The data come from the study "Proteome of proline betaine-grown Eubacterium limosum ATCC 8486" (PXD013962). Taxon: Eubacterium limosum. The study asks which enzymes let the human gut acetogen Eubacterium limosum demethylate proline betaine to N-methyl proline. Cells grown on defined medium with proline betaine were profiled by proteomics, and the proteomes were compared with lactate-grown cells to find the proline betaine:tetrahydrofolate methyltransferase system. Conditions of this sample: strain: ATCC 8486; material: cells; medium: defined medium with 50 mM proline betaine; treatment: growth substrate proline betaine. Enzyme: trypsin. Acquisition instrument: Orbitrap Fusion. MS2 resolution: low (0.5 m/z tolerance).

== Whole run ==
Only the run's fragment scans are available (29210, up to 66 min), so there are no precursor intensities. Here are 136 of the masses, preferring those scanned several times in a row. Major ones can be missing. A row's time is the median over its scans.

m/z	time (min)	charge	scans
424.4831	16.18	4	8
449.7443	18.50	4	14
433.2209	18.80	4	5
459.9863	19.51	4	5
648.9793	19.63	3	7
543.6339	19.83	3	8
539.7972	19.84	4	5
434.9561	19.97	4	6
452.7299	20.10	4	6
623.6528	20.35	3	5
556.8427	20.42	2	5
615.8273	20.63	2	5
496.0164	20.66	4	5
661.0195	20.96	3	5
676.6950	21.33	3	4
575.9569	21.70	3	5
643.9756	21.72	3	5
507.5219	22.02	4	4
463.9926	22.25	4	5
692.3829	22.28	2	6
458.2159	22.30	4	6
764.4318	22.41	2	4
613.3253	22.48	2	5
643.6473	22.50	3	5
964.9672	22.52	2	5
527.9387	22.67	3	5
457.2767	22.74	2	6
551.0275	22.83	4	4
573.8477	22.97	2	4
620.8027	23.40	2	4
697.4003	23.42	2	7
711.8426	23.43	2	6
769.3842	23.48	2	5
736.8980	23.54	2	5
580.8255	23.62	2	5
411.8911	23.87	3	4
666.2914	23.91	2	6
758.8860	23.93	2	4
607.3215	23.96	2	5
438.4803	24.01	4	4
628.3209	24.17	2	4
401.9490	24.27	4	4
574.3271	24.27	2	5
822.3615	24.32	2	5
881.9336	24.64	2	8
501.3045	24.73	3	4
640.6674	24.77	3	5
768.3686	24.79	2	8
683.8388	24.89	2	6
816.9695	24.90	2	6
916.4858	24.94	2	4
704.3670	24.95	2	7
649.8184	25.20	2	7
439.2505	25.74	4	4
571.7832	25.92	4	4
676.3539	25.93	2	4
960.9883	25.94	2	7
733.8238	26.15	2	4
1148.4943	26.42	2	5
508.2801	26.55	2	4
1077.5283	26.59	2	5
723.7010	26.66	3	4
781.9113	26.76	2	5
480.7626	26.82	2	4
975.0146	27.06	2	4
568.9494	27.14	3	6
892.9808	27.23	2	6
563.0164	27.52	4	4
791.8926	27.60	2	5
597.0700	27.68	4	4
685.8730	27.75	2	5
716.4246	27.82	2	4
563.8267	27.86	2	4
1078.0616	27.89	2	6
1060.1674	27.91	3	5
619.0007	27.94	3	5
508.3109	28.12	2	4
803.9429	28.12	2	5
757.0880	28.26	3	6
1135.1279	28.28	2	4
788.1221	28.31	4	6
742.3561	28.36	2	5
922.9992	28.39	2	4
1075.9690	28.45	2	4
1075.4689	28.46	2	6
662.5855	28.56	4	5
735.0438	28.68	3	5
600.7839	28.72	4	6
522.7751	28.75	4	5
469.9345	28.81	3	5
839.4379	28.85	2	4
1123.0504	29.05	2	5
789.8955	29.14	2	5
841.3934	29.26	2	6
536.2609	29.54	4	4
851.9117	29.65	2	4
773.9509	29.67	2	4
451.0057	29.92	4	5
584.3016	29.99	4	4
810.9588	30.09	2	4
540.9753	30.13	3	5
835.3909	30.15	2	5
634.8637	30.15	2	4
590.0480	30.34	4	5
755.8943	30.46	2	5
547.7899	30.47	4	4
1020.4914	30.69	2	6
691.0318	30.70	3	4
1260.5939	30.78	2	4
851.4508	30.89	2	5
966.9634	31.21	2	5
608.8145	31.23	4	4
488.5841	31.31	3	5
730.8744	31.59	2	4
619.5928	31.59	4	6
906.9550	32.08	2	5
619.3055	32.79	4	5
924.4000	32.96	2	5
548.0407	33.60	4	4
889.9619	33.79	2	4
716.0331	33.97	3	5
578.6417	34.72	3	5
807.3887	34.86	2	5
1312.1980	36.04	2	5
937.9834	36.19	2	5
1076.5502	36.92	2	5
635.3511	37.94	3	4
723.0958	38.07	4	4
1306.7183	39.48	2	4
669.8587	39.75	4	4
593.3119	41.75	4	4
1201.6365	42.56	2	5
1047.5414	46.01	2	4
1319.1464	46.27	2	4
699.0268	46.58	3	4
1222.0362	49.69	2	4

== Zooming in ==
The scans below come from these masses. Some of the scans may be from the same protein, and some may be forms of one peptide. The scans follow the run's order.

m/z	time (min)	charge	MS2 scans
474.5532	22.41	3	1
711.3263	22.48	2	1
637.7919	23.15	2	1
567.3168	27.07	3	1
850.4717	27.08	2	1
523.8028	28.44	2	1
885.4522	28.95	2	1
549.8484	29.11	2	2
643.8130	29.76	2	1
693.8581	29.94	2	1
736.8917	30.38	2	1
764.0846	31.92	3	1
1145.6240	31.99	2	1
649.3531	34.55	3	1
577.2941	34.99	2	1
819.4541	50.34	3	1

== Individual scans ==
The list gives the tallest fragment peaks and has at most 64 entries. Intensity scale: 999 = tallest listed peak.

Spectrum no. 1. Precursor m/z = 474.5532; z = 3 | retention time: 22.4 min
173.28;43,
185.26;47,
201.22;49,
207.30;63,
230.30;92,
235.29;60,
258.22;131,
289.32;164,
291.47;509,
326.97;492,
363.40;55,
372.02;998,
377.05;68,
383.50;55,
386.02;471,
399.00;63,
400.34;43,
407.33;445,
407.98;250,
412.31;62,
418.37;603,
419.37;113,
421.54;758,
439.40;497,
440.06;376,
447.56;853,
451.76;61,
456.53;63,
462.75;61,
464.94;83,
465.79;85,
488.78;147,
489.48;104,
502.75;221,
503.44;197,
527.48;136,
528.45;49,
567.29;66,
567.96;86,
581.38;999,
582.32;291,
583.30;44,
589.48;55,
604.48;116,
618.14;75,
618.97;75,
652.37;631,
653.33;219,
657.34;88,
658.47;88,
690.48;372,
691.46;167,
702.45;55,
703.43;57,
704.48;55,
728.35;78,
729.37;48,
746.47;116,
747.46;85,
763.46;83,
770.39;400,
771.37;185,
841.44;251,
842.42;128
Peak annotations: 289.32 -> y2+, 418.37 -> y3+, 581.38 -> y4+, 291.47 -> y4++, 652.37 -> y5+, 326.97 -> y5++, 383.50 -> y6++, 657.34 -> b6+, 770.39 -> b7+, 386.02 -> b7++, 841.44 -> b8+, 421.54 -> b8++, 502.75 -> b9++, 567.29 -> b10++, 400.34 -> y3-H2O+, 419.37 -> y3+ isotope, 582.32 -> y4+ isotope, 653.33 -> y5+ isotope, 771.37 -> b7+ isotope, 842.42 -> b8+ isotope
Interpretation: ADGHEFIAYENR
Confidence: firm
Competing matches: none close
Source protein: 2-hydroxyacid dehydrogenase (PTZ04_00125, A0ABT5UID4)

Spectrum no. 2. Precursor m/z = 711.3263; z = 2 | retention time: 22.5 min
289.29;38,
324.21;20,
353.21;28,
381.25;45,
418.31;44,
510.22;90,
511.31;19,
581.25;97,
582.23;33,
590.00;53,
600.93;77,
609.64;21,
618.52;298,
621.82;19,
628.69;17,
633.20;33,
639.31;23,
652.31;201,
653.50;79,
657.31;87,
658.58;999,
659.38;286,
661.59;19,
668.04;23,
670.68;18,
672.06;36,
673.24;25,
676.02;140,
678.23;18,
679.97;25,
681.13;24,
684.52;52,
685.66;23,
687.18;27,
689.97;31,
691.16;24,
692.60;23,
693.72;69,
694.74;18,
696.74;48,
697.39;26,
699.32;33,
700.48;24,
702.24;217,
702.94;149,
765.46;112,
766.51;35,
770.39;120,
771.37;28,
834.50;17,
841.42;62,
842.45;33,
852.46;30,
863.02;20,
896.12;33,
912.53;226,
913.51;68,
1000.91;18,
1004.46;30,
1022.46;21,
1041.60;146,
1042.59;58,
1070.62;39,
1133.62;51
The same neutral mass as scan 1, at another charge and at about the same time. Recurring here: that scan's b6+, b7+, b8+, y2+, y3+, y4+ and y5+.
Peak annotations: 289.29 -> y2+, 418.31 -> y3+, 581.25 -> y4+, 652.31 -> y5+, 765.46 -> y6+, 912.53 -> y7+, 1041.60 -> y8+, 590.00 -> y9++, 618.52 -> y10++, 676.02 -> y11++, 381.25 -> b4+, 510.22 -> b5+, 657.31 -> b6+, 770.39 -> b7+, 841.42 -> b8+, 1004.46 -> b9+, 1133.62 -> b10+, 639.31 -> b6-H2O+, 353.21 -> a4+, 702.24 -> precursor-H2O++, 511.31 -> b5+ isotope, 582.23 -> y4+ isotope, 653.50 -> y5+ isotope, 766.51 -> y6+ isotope, 771.37 -> b7+ isotope, 842.45 -> b8+ isotope, 913.51 -> y7+ isotope, 1042.59 -> y8+ isotope
Interpretation: ADGHEFIAYENR
Confidence: firm
Competing matches: none close
Source protein: 2-hydroxyacid dehydrogenase (PTZ04_00125, A0ABT5UID4)

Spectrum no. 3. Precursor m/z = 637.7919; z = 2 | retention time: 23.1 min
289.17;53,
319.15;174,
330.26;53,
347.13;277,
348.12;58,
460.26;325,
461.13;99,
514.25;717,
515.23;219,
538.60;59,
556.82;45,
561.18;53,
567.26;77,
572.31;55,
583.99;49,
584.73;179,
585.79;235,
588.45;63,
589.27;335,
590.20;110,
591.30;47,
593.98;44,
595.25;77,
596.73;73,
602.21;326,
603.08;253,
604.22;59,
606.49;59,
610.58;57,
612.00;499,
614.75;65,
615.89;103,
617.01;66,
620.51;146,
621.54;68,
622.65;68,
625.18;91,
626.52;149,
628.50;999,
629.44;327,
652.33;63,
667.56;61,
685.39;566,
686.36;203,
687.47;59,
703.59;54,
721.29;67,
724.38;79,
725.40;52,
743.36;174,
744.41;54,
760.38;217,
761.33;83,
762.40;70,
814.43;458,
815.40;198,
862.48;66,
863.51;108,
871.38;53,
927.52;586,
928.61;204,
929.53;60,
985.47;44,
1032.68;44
Peak annotations: 289.17 -> y2+, 514.25 -> y4+, 685.39 -> y6+, 814.43 -> y7+, 927.52 -> y8+, 347.13 -> b2+, 460.26 -> b3+, 589.27 -> b4+, 760.38 -> b6+, 985.47 -> b8+, 743.36 -> b6-NH3+, 319.15 -> a2+, 461.13 -> b3+ isotope, 515.23 -> y4+ isotope, 590.20 -> b4+ isotope, 686.36 -> y6+ isotope, 744.41 -> b6-NH3+ isotope, 761.33 -> b6+ isotope, 815.40 -> y7+ isotope, 928.61 -> y8+ isotope
Interpretation: C(+57.02)WLEGNPQNR isolated at M+1
Confidence: firm
Competing matches: none close
Source protein: 2-hydroxyacid dehydrogenase (PTZ04_00125, A0ABT5UID4)

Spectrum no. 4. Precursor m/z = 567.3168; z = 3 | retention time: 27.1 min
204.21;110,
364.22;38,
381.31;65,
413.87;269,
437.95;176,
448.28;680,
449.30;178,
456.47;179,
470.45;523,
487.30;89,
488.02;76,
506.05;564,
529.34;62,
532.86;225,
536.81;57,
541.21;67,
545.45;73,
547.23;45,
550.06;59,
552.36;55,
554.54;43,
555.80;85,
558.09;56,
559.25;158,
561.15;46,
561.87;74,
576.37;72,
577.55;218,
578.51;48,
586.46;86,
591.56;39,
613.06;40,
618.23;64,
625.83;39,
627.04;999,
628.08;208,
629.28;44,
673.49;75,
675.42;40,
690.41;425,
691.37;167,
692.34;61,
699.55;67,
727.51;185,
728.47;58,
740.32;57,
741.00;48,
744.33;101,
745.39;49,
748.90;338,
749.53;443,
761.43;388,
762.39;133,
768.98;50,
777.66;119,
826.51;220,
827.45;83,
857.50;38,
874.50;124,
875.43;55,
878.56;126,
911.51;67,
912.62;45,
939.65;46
Peak annotations: 204.21 -> y2+, 448.28 -> y4+, 576.37 -> y5+, 690.41 -> y6+, 761.43 -> y7+, 381.31 -> y7++, 874.50 -> y8+, 437.95 -> y8++, 487.30 -> y9++, 536.81 -> y10++, 586.46 -> y11++, 529.34 -> b5+, 727.51 -> b7+, 364.22 -> b7++, 826.51 -> b8+, 413.87 -> b8++, 939.65 -> b9+, 470.45 -> b9++, 506.05 -> b10++, 627.04 -> b12++, 675.42 -> b13++, 748.90 -> b14++, 777.66 -> b15++, 559.25 -> y5-NH3+, 744.33 -> y7-NH3+, 857.50 -> y8-NH3+, 449.30 -> y4+ isotope, 691.37 -> y6+ isotope, 728.47 -> b7+ isotope, 745.39 -> y7-NH3+ isotope, 762.39 -> y7+ isotope, 827.45 -> b8+ isotope, 875.43 -> y8+ isotope
Interpretation: VKDADVVVLANQPFGK
Confidence: firm
Competing matches: none close
Source protein: 2-hydroxyacid dehydrogenase (PTZ04_00125, A0ABT5UID4)

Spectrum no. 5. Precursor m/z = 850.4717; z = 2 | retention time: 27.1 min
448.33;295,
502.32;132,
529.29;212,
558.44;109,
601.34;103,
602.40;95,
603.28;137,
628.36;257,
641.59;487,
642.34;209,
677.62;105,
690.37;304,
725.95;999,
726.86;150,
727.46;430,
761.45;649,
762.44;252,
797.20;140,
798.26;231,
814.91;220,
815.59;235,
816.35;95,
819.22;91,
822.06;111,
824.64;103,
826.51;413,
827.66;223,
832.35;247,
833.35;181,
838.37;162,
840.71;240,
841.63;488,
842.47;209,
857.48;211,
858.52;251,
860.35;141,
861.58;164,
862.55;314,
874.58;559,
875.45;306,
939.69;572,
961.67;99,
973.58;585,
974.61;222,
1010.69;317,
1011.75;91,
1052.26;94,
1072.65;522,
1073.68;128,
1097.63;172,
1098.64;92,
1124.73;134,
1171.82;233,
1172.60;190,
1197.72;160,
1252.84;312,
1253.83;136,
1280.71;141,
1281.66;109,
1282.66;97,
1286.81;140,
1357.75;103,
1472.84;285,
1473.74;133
Same neutral mass as scan 4, in a different charge state and at about the same time. Recurring here: that scan's b5+, b7+, b8+, b9+, y4+, y6+, y7+ and y8+.
Peak annotations: 448.33 -> y4+, 690.37 -> y6+, 761.45 -> y7+, 874.58 -> y8+, 973.58 -> y9+, 1072.65 -> y10+, 1171.82 -> y11+, 1286.81 -> y12+, 1357.75 -> y13+, 1472.84 -> y14+, 529.29 -> b5+, 628.36 -> b6+, 727.46 -> b7+, 826.51 -> b8+, 939.69 -> b9+, 1010.69 -> b10+, 1124.73 -> b11+, 1252.84 -> b12+, 558.44 -> y5-H2O+, 857.48 -> y8-NH3+, 841.63 -> precursor-H2O++, 762.44 -> y7+ isotope, 827.66 -> b8+ isotope, 875.45 -> y8+ isotope, 974.61 -> y9+ isotope, 1011.75 -> b10+ isotope, 1073.68 -> y10+ isotope, 1253.83 -> b12+ isotope, 1473.74 -> y14+ isotope
Interpretation: VKDADVVVLANQPFGK
Confidence: firm
Competing matches: none close
Source protein: 2-hydroxyacid dehydrogenase (PTZ04_00125, A0ABT5UID4)

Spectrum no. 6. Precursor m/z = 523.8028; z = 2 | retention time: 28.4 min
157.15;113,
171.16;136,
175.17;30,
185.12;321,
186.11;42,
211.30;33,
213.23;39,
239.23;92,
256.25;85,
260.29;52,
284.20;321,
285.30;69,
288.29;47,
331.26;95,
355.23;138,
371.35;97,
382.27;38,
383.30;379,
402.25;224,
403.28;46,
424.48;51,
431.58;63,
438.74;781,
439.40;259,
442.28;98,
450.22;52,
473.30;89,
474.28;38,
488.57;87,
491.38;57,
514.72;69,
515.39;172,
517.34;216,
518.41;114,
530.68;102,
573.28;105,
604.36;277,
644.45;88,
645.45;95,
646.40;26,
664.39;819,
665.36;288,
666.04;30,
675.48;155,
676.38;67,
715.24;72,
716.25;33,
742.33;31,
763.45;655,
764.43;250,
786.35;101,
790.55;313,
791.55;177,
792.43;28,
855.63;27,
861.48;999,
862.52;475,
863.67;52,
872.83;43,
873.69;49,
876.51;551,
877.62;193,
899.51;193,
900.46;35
Peak annotations: 175.17 -> y1+, 288.29 -> y2+, 402.25 -> y3+, 517.34 -> y4+, 664.39 -> y5+, 763.45 -> y6+, 382.27 -> y6++, 876.51 -> y7+, 438.74 -> y7++, 488.57 -> y8++, 171.16 -> b2+, 284.20 -> b3+, 383.30 -> b4+, 645.45 -> b6+, 157.15 -> y1-H2O+, 742.33 -> b7-NH3+, 855.63 -> b8-NH3+, 256.25 -> a3+, 403.28 -> y3+ isotope, 665.36 -> y5+ isotope, 764.43 -> y6+ isotope, 877.62 -> y7+ isotope
Interpretation: AVIVFDNIR
Confidence: firm
Competing matches: none close
Source protein: 2-hydroxyacid dehydrogenase (PTZ04_00125, A0ABT5UID4)

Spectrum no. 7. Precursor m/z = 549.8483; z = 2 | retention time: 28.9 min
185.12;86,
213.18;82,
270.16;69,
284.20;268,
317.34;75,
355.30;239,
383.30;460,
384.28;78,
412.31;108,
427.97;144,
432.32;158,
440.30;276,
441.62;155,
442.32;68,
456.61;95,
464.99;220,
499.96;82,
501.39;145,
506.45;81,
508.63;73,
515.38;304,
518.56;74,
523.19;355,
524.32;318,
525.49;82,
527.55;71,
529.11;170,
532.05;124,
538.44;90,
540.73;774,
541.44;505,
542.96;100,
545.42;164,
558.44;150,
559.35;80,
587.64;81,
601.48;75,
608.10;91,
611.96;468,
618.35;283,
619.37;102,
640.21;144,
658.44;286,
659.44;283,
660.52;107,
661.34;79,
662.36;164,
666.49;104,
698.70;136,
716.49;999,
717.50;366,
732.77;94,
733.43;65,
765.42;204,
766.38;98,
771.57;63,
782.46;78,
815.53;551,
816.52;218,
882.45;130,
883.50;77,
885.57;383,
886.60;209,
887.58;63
Peak annotations: 317.34 -> y3+, 501.39 -> y5+, 558.44 -> y6+, 659.44 -> y7+, 716.49 -> y8+, 815.53 -> y9+, 464.99 -> y10++, 284.20 -> b3+, 383.30 -> b4+, 440.30 -> b5+, 782.46 -> b9+, 355.30 -> a4+, 412.31 -> a5+ or y4-H2O+, 540.73 -> precursor-H2O++, 384.28 -> b4+ isotope, 660.52 -> y7+ isotope, 717.50 -> y8+ isotope, 816.52 -> y9+ isotope
Interpretation: LGIVGTGAIGLK
Confidence: firm
Competing matches: none close
Source protein: 2-hydroxyacid dehydrogenase (PTZ04_00125, A0ABT5UID4)

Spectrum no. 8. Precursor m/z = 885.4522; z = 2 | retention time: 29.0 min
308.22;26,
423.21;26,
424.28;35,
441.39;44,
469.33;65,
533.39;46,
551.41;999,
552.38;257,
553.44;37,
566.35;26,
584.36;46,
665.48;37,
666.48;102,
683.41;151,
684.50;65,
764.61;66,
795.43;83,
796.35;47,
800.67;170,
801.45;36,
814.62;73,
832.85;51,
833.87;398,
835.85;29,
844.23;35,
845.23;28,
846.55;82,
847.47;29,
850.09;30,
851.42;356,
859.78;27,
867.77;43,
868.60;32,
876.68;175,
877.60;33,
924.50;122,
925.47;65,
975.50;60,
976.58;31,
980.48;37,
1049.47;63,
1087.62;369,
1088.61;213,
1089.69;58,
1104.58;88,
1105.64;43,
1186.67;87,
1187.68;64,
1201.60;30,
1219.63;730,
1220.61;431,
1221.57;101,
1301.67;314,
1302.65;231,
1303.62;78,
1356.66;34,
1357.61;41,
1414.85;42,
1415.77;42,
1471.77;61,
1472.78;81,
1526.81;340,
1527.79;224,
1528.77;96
Peak annotations: 551.41 -> y5+, 666.48 -> y6+, 795.43 -> y7+, 924.50 -> y8+, 1087.62 -> y9+, 1186.67 -> y10+, 1301.67 -> y11+, 1414.85 -> y12+, 1471.77 -> y13+, 800.67 -> y15++, 469.33 -> b6+, 584.36 -> b7+, 683.41 -> b8+, 846.55 -> b9+, 975.50 -> b10+, 1104.58 -> b11+, 1219.63 -> b12+, 1526.81 -> b15+, 533.39 -> y5-H2O+, 566.35 -> b7-H2O+, 665.48 -> b8-H2O+, 1201.60 -> b12-H2O+, 441.39 -> a6+, 876.68 -> precursor-H2O++, 552.38 -> y5+ isotope, 684.50 -> b8+ isotope, 796.35 -> y7+ isotope, 847.47 -> b9+ isotope, 925.47 -> y8+ isotope, 976.58 -> b10+ isotope, 1088.61 -> y9+ isotope, 1105.64 -> b11+ isotope, 1187.68 -> y10+ isotope, 1220.61 -> b12+ isotope, 1302.65 -> y11+ isotope, 1415.77 -> y12+ isotope, 1527.79 -> b15+ isotope
Interpretation: VAGAGIDVYEEDPPLPK
Confidence: firm
Competing matches: none close
Source protein: 2-hydroxyacid dehydrogenase (PTZ04_00125, A0ABT5UID4)

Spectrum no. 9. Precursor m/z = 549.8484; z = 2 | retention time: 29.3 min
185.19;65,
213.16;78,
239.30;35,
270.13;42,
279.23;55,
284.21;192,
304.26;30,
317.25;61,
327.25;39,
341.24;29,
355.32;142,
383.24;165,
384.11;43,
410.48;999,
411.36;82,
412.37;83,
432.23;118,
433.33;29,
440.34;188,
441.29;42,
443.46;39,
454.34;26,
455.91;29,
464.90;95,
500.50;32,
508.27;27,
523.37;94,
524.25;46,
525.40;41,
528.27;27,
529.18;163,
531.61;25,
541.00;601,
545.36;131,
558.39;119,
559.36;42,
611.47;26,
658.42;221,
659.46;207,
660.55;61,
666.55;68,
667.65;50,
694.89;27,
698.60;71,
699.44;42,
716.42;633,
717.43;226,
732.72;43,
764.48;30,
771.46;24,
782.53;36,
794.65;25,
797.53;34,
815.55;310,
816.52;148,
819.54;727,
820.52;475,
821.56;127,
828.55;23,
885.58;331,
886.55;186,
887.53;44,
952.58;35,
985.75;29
The same precursor as scan 7 and at about the same time. The peaks in common include that scan's b5+, b9+, y3+, y6+, y7+, y8+, y9+ and y10++.
Peak annotations: 317.25 -> y3+, 558.39 -> y6+, 659.46 -> y7+, 716.42 -> y8+, 815.55 -> y9+, 464.90 -> y10++, 985.75 -> y11+, 284.21 -> b3+, 383.24 -> b4+, 440.34 -> b5+, 782.53 -> b9+, 952.58 -> b11+, 797.53 -> y9-H2O+, 523.37 -> b6-H2O+, 764.48 -> b9-H2O+, 355.32 -> a4+, 412.37 -> a5+ or y4-H2O+, 541.00 -> precursor-H2O++, 384.11 -> b4+ isotope, 441.29 -> b5+ isotope, 559.36 -> y6+ isotope, 660.55 -> y7+ isotope, 717.43 -> y8+ isotope, 816.52 -> y9+ isotope
Interpretation: LGIVGTGAIGLK
Confidence: firm
Competing matches: none close
Source protein: 2-hydroxyacid dehydrogenase (PTZ04_00125, A0ABT5UID4)

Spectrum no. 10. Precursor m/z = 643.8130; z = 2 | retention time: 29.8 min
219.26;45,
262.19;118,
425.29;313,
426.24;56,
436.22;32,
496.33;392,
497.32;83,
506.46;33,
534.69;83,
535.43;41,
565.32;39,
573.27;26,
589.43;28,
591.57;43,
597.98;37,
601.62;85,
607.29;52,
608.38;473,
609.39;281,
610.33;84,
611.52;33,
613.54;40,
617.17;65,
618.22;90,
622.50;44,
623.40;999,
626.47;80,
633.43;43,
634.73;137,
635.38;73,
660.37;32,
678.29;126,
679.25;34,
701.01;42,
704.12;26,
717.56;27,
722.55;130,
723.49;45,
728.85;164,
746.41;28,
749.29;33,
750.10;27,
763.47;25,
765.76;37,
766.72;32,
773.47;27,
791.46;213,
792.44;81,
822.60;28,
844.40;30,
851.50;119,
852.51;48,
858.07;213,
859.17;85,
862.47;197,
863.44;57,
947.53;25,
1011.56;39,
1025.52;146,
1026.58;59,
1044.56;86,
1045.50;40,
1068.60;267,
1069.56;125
Peak annotations: 262.19 -> y2+, 425.29 -> y3+, 496.33 -> y4+, 609.39 -> y5+, 722.55 -> y6+, 851.50 -> y7+, 1011.56 -> y8+, 506.46 -> y8++, 1068.60 -> y9+, 608.38 -> y10++, 219.26 -> b2+, 436.22 -> b4+, 565.32 -> b5+, 678.29 -> b6+, 791.46 -> b7+, 862.47 -> b8+, 1025.52 -> b9+, 660.37 -> b6-H2O+, 773.47 -> b7-H2O+, 844.40 -> b8-H2O+, 763.47 -> a7+, 634.73 -> precursor-H2O++, 497.32 -> y4+ isotope, 610.33 -> y5+ isotope, 679.25 -> b6+ isotope, 723.49 -> y6+ isotope, 792.44 -> b7+ isotope, 852.51 -> y7+ isotope, 863.44 -> b8+ isotope, 1026.58 -> b9+ isotope, 1069.56 -> y9+ isotope
Interpretation: AFGC(+57.02)ELLAYSR
Confidence: firm
Competing matches: none close
Source protein: 2-hydroxyacid dehydrogenase (PTZ04_00125, A0ABT5UID4)

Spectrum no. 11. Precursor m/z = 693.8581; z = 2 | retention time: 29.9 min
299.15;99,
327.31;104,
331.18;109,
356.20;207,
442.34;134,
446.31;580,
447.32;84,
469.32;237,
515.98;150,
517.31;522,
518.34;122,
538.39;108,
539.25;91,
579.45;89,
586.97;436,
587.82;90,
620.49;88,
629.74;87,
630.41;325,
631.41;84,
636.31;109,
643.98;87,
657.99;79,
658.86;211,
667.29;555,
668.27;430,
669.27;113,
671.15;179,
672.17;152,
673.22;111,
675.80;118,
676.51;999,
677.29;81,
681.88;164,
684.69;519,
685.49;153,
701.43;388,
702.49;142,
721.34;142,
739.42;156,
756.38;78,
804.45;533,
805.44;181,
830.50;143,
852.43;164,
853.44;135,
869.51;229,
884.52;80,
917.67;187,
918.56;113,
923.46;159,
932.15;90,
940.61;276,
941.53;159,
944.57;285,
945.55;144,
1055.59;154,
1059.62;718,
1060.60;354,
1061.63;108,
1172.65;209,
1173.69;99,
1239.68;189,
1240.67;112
Peak annotations: 331.18 -> y3+, 446.31 -> y4+, 517.31 -> y5+, 630.41 -> y6+, 701.43 -> y7+, 830.50 -> y8+, 944.57 -> y9+, 1059.62 -> y10+, 1172.65 -> y11+, 586.97 -> y11++, 327.31 -> b4+, 442.34 -> b5+, 756.38 -> b8+, 869.51 -> b9+, 940.61 -> b10+, 1055.59 -> b11+, 1239.68 -> b13+, 538.39 -> b6-H2O+, 667.29 -> b7-H2O+, 739.42 -> b8-NH3+, 852.43 -> b9-NH3+, 923.46 -> b10-NH3+, 684.69 -> precursor-H2O++, 447.32 -> y4+ isotope, 518.34 -> y5+ isotope, 631.41 -> y6+ isotope, 702.49 -> y7+ isotope, 941.53 -> b10+ isotope, 945.55 -> y9+ isotope, 1060.60 -> y10+ isotope, 1173.69 -> y11+ isotope, 1240.67 -> b13+ isotope
Interpretation: GGVIDNEALADALK isolated at M+1
Confidence: good
Competing matches: GGVIDN(+0.98)EALADALK [speculative]
Deamidation and a 13C precursor both add about 1 Da.
Source protein: 2-hydroxyacid dehydrogenase (PTZ04_00125, A0ABT5UID4)

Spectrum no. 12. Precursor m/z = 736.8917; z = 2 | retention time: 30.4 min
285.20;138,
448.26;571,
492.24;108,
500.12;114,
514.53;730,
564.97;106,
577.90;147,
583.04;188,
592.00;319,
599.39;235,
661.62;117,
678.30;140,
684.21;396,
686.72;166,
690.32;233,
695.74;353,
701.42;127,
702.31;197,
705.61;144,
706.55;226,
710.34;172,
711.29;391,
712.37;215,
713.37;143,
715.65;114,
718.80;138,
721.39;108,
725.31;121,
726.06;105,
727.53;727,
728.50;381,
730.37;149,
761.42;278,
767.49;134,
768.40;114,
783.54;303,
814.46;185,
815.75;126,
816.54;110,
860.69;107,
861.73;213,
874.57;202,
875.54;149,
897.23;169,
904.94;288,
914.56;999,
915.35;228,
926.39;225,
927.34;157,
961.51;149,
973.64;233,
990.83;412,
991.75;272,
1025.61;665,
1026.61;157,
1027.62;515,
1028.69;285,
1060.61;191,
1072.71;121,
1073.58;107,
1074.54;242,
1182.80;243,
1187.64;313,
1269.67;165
Against scan 4, this peptide measures about 227.16 Da lighter. Recurring here: scan 4's y4+, y6+, y7+ and y8+. Moved by the same mass: scan 4's b8+ to 599.39 (b6+ here).
Peak annotations: 448.26 -> y4+, 690.32 -> y6+, 761.42 -> y7+, 874.57 -> y8+, 973.64 -> y9+, 1072.71 -> y10+, 599.39 -> b6+, 783.54 -> b8+, 1025.61 -> b10+, 1269.67 -> b12+, 727.53 -> precursor-H2O++, 1026.61 -> b10+ isotope
Interpretation: DADVVVLANQPFGK
Confidence: firm
Competing matches: none close
Source protein: 2-hydroxyacid dehydrogenase (PTZ04_00125, A0ABT5UID4)

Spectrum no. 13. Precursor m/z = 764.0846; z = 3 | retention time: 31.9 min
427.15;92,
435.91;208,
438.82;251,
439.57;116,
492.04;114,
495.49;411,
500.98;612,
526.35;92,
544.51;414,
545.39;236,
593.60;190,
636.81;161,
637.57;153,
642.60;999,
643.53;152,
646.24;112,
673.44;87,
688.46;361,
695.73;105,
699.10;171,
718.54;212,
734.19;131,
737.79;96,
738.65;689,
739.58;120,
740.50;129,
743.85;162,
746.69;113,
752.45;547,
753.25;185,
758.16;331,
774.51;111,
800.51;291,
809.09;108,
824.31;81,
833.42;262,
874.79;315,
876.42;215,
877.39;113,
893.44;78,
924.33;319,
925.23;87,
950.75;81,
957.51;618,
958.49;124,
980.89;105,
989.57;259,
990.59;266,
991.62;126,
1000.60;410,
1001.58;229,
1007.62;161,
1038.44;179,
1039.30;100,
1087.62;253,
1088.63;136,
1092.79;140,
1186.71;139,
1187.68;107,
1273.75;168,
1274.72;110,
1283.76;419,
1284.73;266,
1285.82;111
Peak annotations: 673.44 -> y6+, 774.51 -> y7+, 1000.60 -> y9+, 500.98 -> y9++, 1087.62 -> y10+, 544.51 -> y10++, 1186.71 -> y11+, 1283.76 -> y12+, 642.60 -> y12++, 699.10 -> y13++, 824.31 -> y15++, 874.79 -> y16++, 924.33 -> y17++, 980.89 -> y18++, 1038.44 -> y19++, 1007.62 -> b9+, 646.24 -> b12++, 427.15 -> b4-NH3+, 526.35 -> b5-NH3+, 740.50 -> b7-NH3+, 876.42 -> b8-H2O+, 989.57 -> b9-H2O+, 990.59 -> b9-NH3+, 758.16 -> precursor-H2O+++, 877.39 -> b8-H2O+ isotope, 991.62 -> b9-NH3+ isotope, 1001.58 -> y9+ isotope, 1088.63 -> y10+ isotope, 1187.68 -> y11+ isotope, 1284.73 -> y12+ isotope
Interpretation: QSDIVTLHIPVSPETQGLISR
Confidence: firm
Competing matches: none close
Source protein: 2-hydroxyacid dehydrogenase (PTZ04_00125, A0ABT5UID4)

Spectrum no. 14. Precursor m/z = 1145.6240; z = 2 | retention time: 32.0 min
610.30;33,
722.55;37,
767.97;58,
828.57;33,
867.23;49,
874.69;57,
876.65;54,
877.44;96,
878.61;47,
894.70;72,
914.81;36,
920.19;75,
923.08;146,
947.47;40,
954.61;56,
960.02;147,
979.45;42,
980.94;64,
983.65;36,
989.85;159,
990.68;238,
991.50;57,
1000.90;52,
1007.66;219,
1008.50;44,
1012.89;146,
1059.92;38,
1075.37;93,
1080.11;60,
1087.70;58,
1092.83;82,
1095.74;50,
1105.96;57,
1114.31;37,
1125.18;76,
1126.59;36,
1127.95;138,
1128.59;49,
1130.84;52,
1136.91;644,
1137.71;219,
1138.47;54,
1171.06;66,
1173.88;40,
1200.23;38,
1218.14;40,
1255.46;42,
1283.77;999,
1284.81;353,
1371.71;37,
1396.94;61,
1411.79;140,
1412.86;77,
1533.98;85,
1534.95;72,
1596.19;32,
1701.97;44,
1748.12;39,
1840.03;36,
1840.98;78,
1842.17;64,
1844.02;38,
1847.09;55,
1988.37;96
Same neutral mass as scan 13, at another charge and at about the same time. Recurring here: scan 13's b9+, y12+ and y16++.
Peak annotations: 1283.77 -> y12+, 1396.94 -> y13+, 1533.98 -> y14+, 1748.12 -> y16+, 874.69 -> y16++, 1847.09 -> y17+, 894.70 -> b8+, 1007.66 -> b9+, 983.65 -> y9-NH3+, 876.65 -> b8-H2O+, 877.44 -> b8-NH3+, 989.85 -> b9-H2O+, 990.68 -> b9-NH3+, 1136.91 -> precursor-H2O++, 878.61 -> b8-NH3+ isotope, 991.50 -> b9-NH3+ isotope, 1008.50 -> b9+ isotope, 1284.81 -> y12+ isotope, 1534.95 -> y14+ isotope
Interpretation: QSDIVTLHIPVSPETQGLISR
Confidence: good
Competing matches: none close
Source protein: 2-hydroxyacid dehydrogenase (PTZ04_00125, A0ABT5UID4)

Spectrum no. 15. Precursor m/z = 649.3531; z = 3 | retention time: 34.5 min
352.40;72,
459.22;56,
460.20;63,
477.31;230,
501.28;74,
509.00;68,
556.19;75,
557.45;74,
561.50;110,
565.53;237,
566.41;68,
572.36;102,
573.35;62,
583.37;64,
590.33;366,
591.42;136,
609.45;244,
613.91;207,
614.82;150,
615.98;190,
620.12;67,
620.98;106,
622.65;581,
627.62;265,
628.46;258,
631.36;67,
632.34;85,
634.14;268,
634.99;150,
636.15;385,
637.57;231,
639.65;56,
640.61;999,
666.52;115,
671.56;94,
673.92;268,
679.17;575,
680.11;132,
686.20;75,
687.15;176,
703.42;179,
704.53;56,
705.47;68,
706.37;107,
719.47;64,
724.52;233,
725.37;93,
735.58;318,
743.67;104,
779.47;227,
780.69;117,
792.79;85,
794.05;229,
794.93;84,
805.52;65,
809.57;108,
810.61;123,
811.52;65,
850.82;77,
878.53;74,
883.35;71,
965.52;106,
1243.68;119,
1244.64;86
Peak annotations: 477.31 -> y4+, 590.33 -> y5+, 703.42 -> y6+, 352.40 -> y6++, 509.00 -> y9++, 687.15 -> y12++, 743.67 -> y13++, 794.05 -> y14++, 850.82 -> y15++, 705.47 -> b6+, 1243.68 -> b11+, 622.65 -> b11++, 679.17 -> b12++, 735.58 -> b13++, 792.79 -> b14++, 459.22 -> y4-H2O+, 460.20 -> y4-NH3+, 572.36 -> y5-H2O+, 556.19 -> b5-H2O+, 805.52 -> a7+, 591.42 -> y5+ isotope, 704.53 -> y6+ isotope, 1244.64 -> b11+ isotope
Interpretation: DMLTLMKPEAIIINTSR
Confidence: firm
Competing matches: none close
Source protein: 2-hydroxyacid dehydrogenase (PTZ04_00125, A0ABT5UID4)

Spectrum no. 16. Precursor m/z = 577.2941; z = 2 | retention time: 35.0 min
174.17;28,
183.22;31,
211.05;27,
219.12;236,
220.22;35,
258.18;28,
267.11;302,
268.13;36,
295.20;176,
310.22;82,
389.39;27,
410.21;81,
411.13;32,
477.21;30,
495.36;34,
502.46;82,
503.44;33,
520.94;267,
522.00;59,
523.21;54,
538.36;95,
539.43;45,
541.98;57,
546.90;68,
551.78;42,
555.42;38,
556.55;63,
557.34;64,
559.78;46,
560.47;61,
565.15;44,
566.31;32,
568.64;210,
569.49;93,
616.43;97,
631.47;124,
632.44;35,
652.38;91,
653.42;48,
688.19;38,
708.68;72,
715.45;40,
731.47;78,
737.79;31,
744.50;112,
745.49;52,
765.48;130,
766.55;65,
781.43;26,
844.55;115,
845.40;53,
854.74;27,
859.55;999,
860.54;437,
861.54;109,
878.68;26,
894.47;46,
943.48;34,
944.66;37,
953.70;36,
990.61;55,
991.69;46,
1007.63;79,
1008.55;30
Peak annotations: 502.46 -> y4+, 631.47 -> y5+, 744.50 -> y6+, 859.55 -> y7+, 990.61 -> y8+, 295.20 -> b2+, 410.21 -> b3+, 652.38 -> b5+, 781.43 -> b6+, 894.47 -> b7+, 1007.63 -> b8+, 267.11 -> a2+, 568.64 -> precursor-H2O++, 411.13 -> b3+ isotope, 503.44 -> y4+ isotope, 632.44 -> y5+ isotope, 653.42 -> b5+ isotope, 745.49 -> y6+ isotope, 860.54 -> y7+ isotope, 1008.55 -> b8+ isotope
Interpretation: YMDLEELLK
Confidence: firm
Competing matches: none close
Source protein: 2-hydroxyacid dehydrogenase (PTZ04_00125, A0ABT5UID4)

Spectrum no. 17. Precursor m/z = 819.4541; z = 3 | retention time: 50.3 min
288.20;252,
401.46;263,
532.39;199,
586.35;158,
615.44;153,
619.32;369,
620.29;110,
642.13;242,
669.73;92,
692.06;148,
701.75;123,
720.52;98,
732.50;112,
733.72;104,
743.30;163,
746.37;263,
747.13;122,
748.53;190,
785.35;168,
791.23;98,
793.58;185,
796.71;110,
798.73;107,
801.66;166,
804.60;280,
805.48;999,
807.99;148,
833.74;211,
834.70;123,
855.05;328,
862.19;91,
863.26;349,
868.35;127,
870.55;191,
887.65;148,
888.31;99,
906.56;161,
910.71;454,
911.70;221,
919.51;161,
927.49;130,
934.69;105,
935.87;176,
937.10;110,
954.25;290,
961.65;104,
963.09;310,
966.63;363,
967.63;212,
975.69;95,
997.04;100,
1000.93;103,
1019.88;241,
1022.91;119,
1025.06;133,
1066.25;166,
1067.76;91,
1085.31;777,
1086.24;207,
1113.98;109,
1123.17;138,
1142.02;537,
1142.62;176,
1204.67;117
Peak annotations: 288.20 -> y2+, 401.46 -> y3+, 532.39 -> y4+, 619.32 -> y5+, 732.50 -> y6+, 833.74 -> y7+, 961.65 -> y8+, 887.65 -> y16++, 1000.93 -> y18++, 1066.25 -> y19++, 586.35 -> b5+, 796.71 -> b7+, 966.63 -> b9+, 1067.76 -> b10+, 692.06 -> b13++, 748.53 -> b14++, 863.26 -> b16++, 919.51 -> b17++, 963.09 -> b18++, 1085.31 -> b20++, 1142.02 -> b21++, 910.71 -> b17-H2O++, 954.25 -> b18-H2O++, 620.29 -> y5+ isotope, 834.70 -> y7+ isotope, 967.63 -> b9+ isotope
Interpretation: IVIMEPLGITEDALQTLSMLLR
Confidence: firm
Competing matches: none close
Source protein: 2-hydroxyacid dehydrogenase (PTZ04_00125, A0ABT5UID4)

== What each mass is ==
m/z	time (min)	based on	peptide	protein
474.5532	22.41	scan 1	ADGHEFIAYENR	2-hydroxyacid dehydrogenase (A0ABT5UID4)
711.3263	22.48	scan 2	ADGHEFIAYENR	2-hydroxyacid dehydrogenase (A0ABT5UID4)
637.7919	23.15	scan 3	C(+57.02)WLEGNPQNR isolated at M+1	2-hydroxyacid dehydrogenase (A0ABT5UID4)
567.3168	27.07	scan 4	VKDADVVVLANQPFGK	2-hydroxyacid dehydrogenase (A0ABT5UID4)
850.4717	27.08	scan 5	VKDADVVVLANQPFGK	2-hydroxyacid dehydrogenase (A0ABT5UID4)
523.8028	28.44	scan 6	AVIVFDNIR	2-hydroxyacid dehydrogenase (A0ABT5UID4)
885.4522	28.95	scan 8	VAGAGIDVYEEDPPLPK	2-hydroxyacid dehydrogenase (A0ABT5UID4)
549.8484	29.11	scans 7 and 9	LGIVGTGAIGLK	2-hydroxyacid dehydrogenase (A0ABT5UID4)
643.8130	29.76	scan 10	AFGC(+57.02)ELLAYSR	2-hydroxyacid dehydrogenase (A0ABT5UID4)
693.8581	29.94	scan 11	GGVIDNEALADALK isolated at M+1	2-hydroxyacid dehydrogenase (A0ABT5UID4)
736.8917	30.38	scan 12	DADVVVLANQPFGK	2-hydroxyacid dehydrogenase (A0ABT5UID4)
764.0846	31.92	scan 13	QSDIVTLHIPVSPETQGLISR	2-hydroxyacid dehydrogenase (A0ABT5UID4)
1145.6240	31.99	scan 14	QSDIVTLHIPVSPETQGLISR	2-hydroxyacid dehydrogenase (A0ABT5UID4)
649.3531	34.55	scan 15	DMLTLMKPEAIIINTSR	2-hydroxyacid dehydrogenase (A0ABT5UID4)
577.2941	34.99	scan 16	YMDLEELLK	2-hydroxyacid dehydrogenase (A0ABT5UID4)
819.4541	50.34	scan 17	IVIMEPLGITEDALQTLSMLLR	2-hydroxyacid dehydrogenase (A0ABT5UID4)

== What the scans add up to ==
- Scans 1, 2, 3, 4, 5, 6, 7, 8, 9, 10, 11, 12, 13, 14, 15, 16 and 17: 13 peptides of 2-hydroxyacid dehydrogenase (PTZ04_00125, A0ABT5UID4). These scans cover residues 3-36, 47-62, 148-159, 166-176, 189-249, 253-269 and 297-315 of its 316 residues.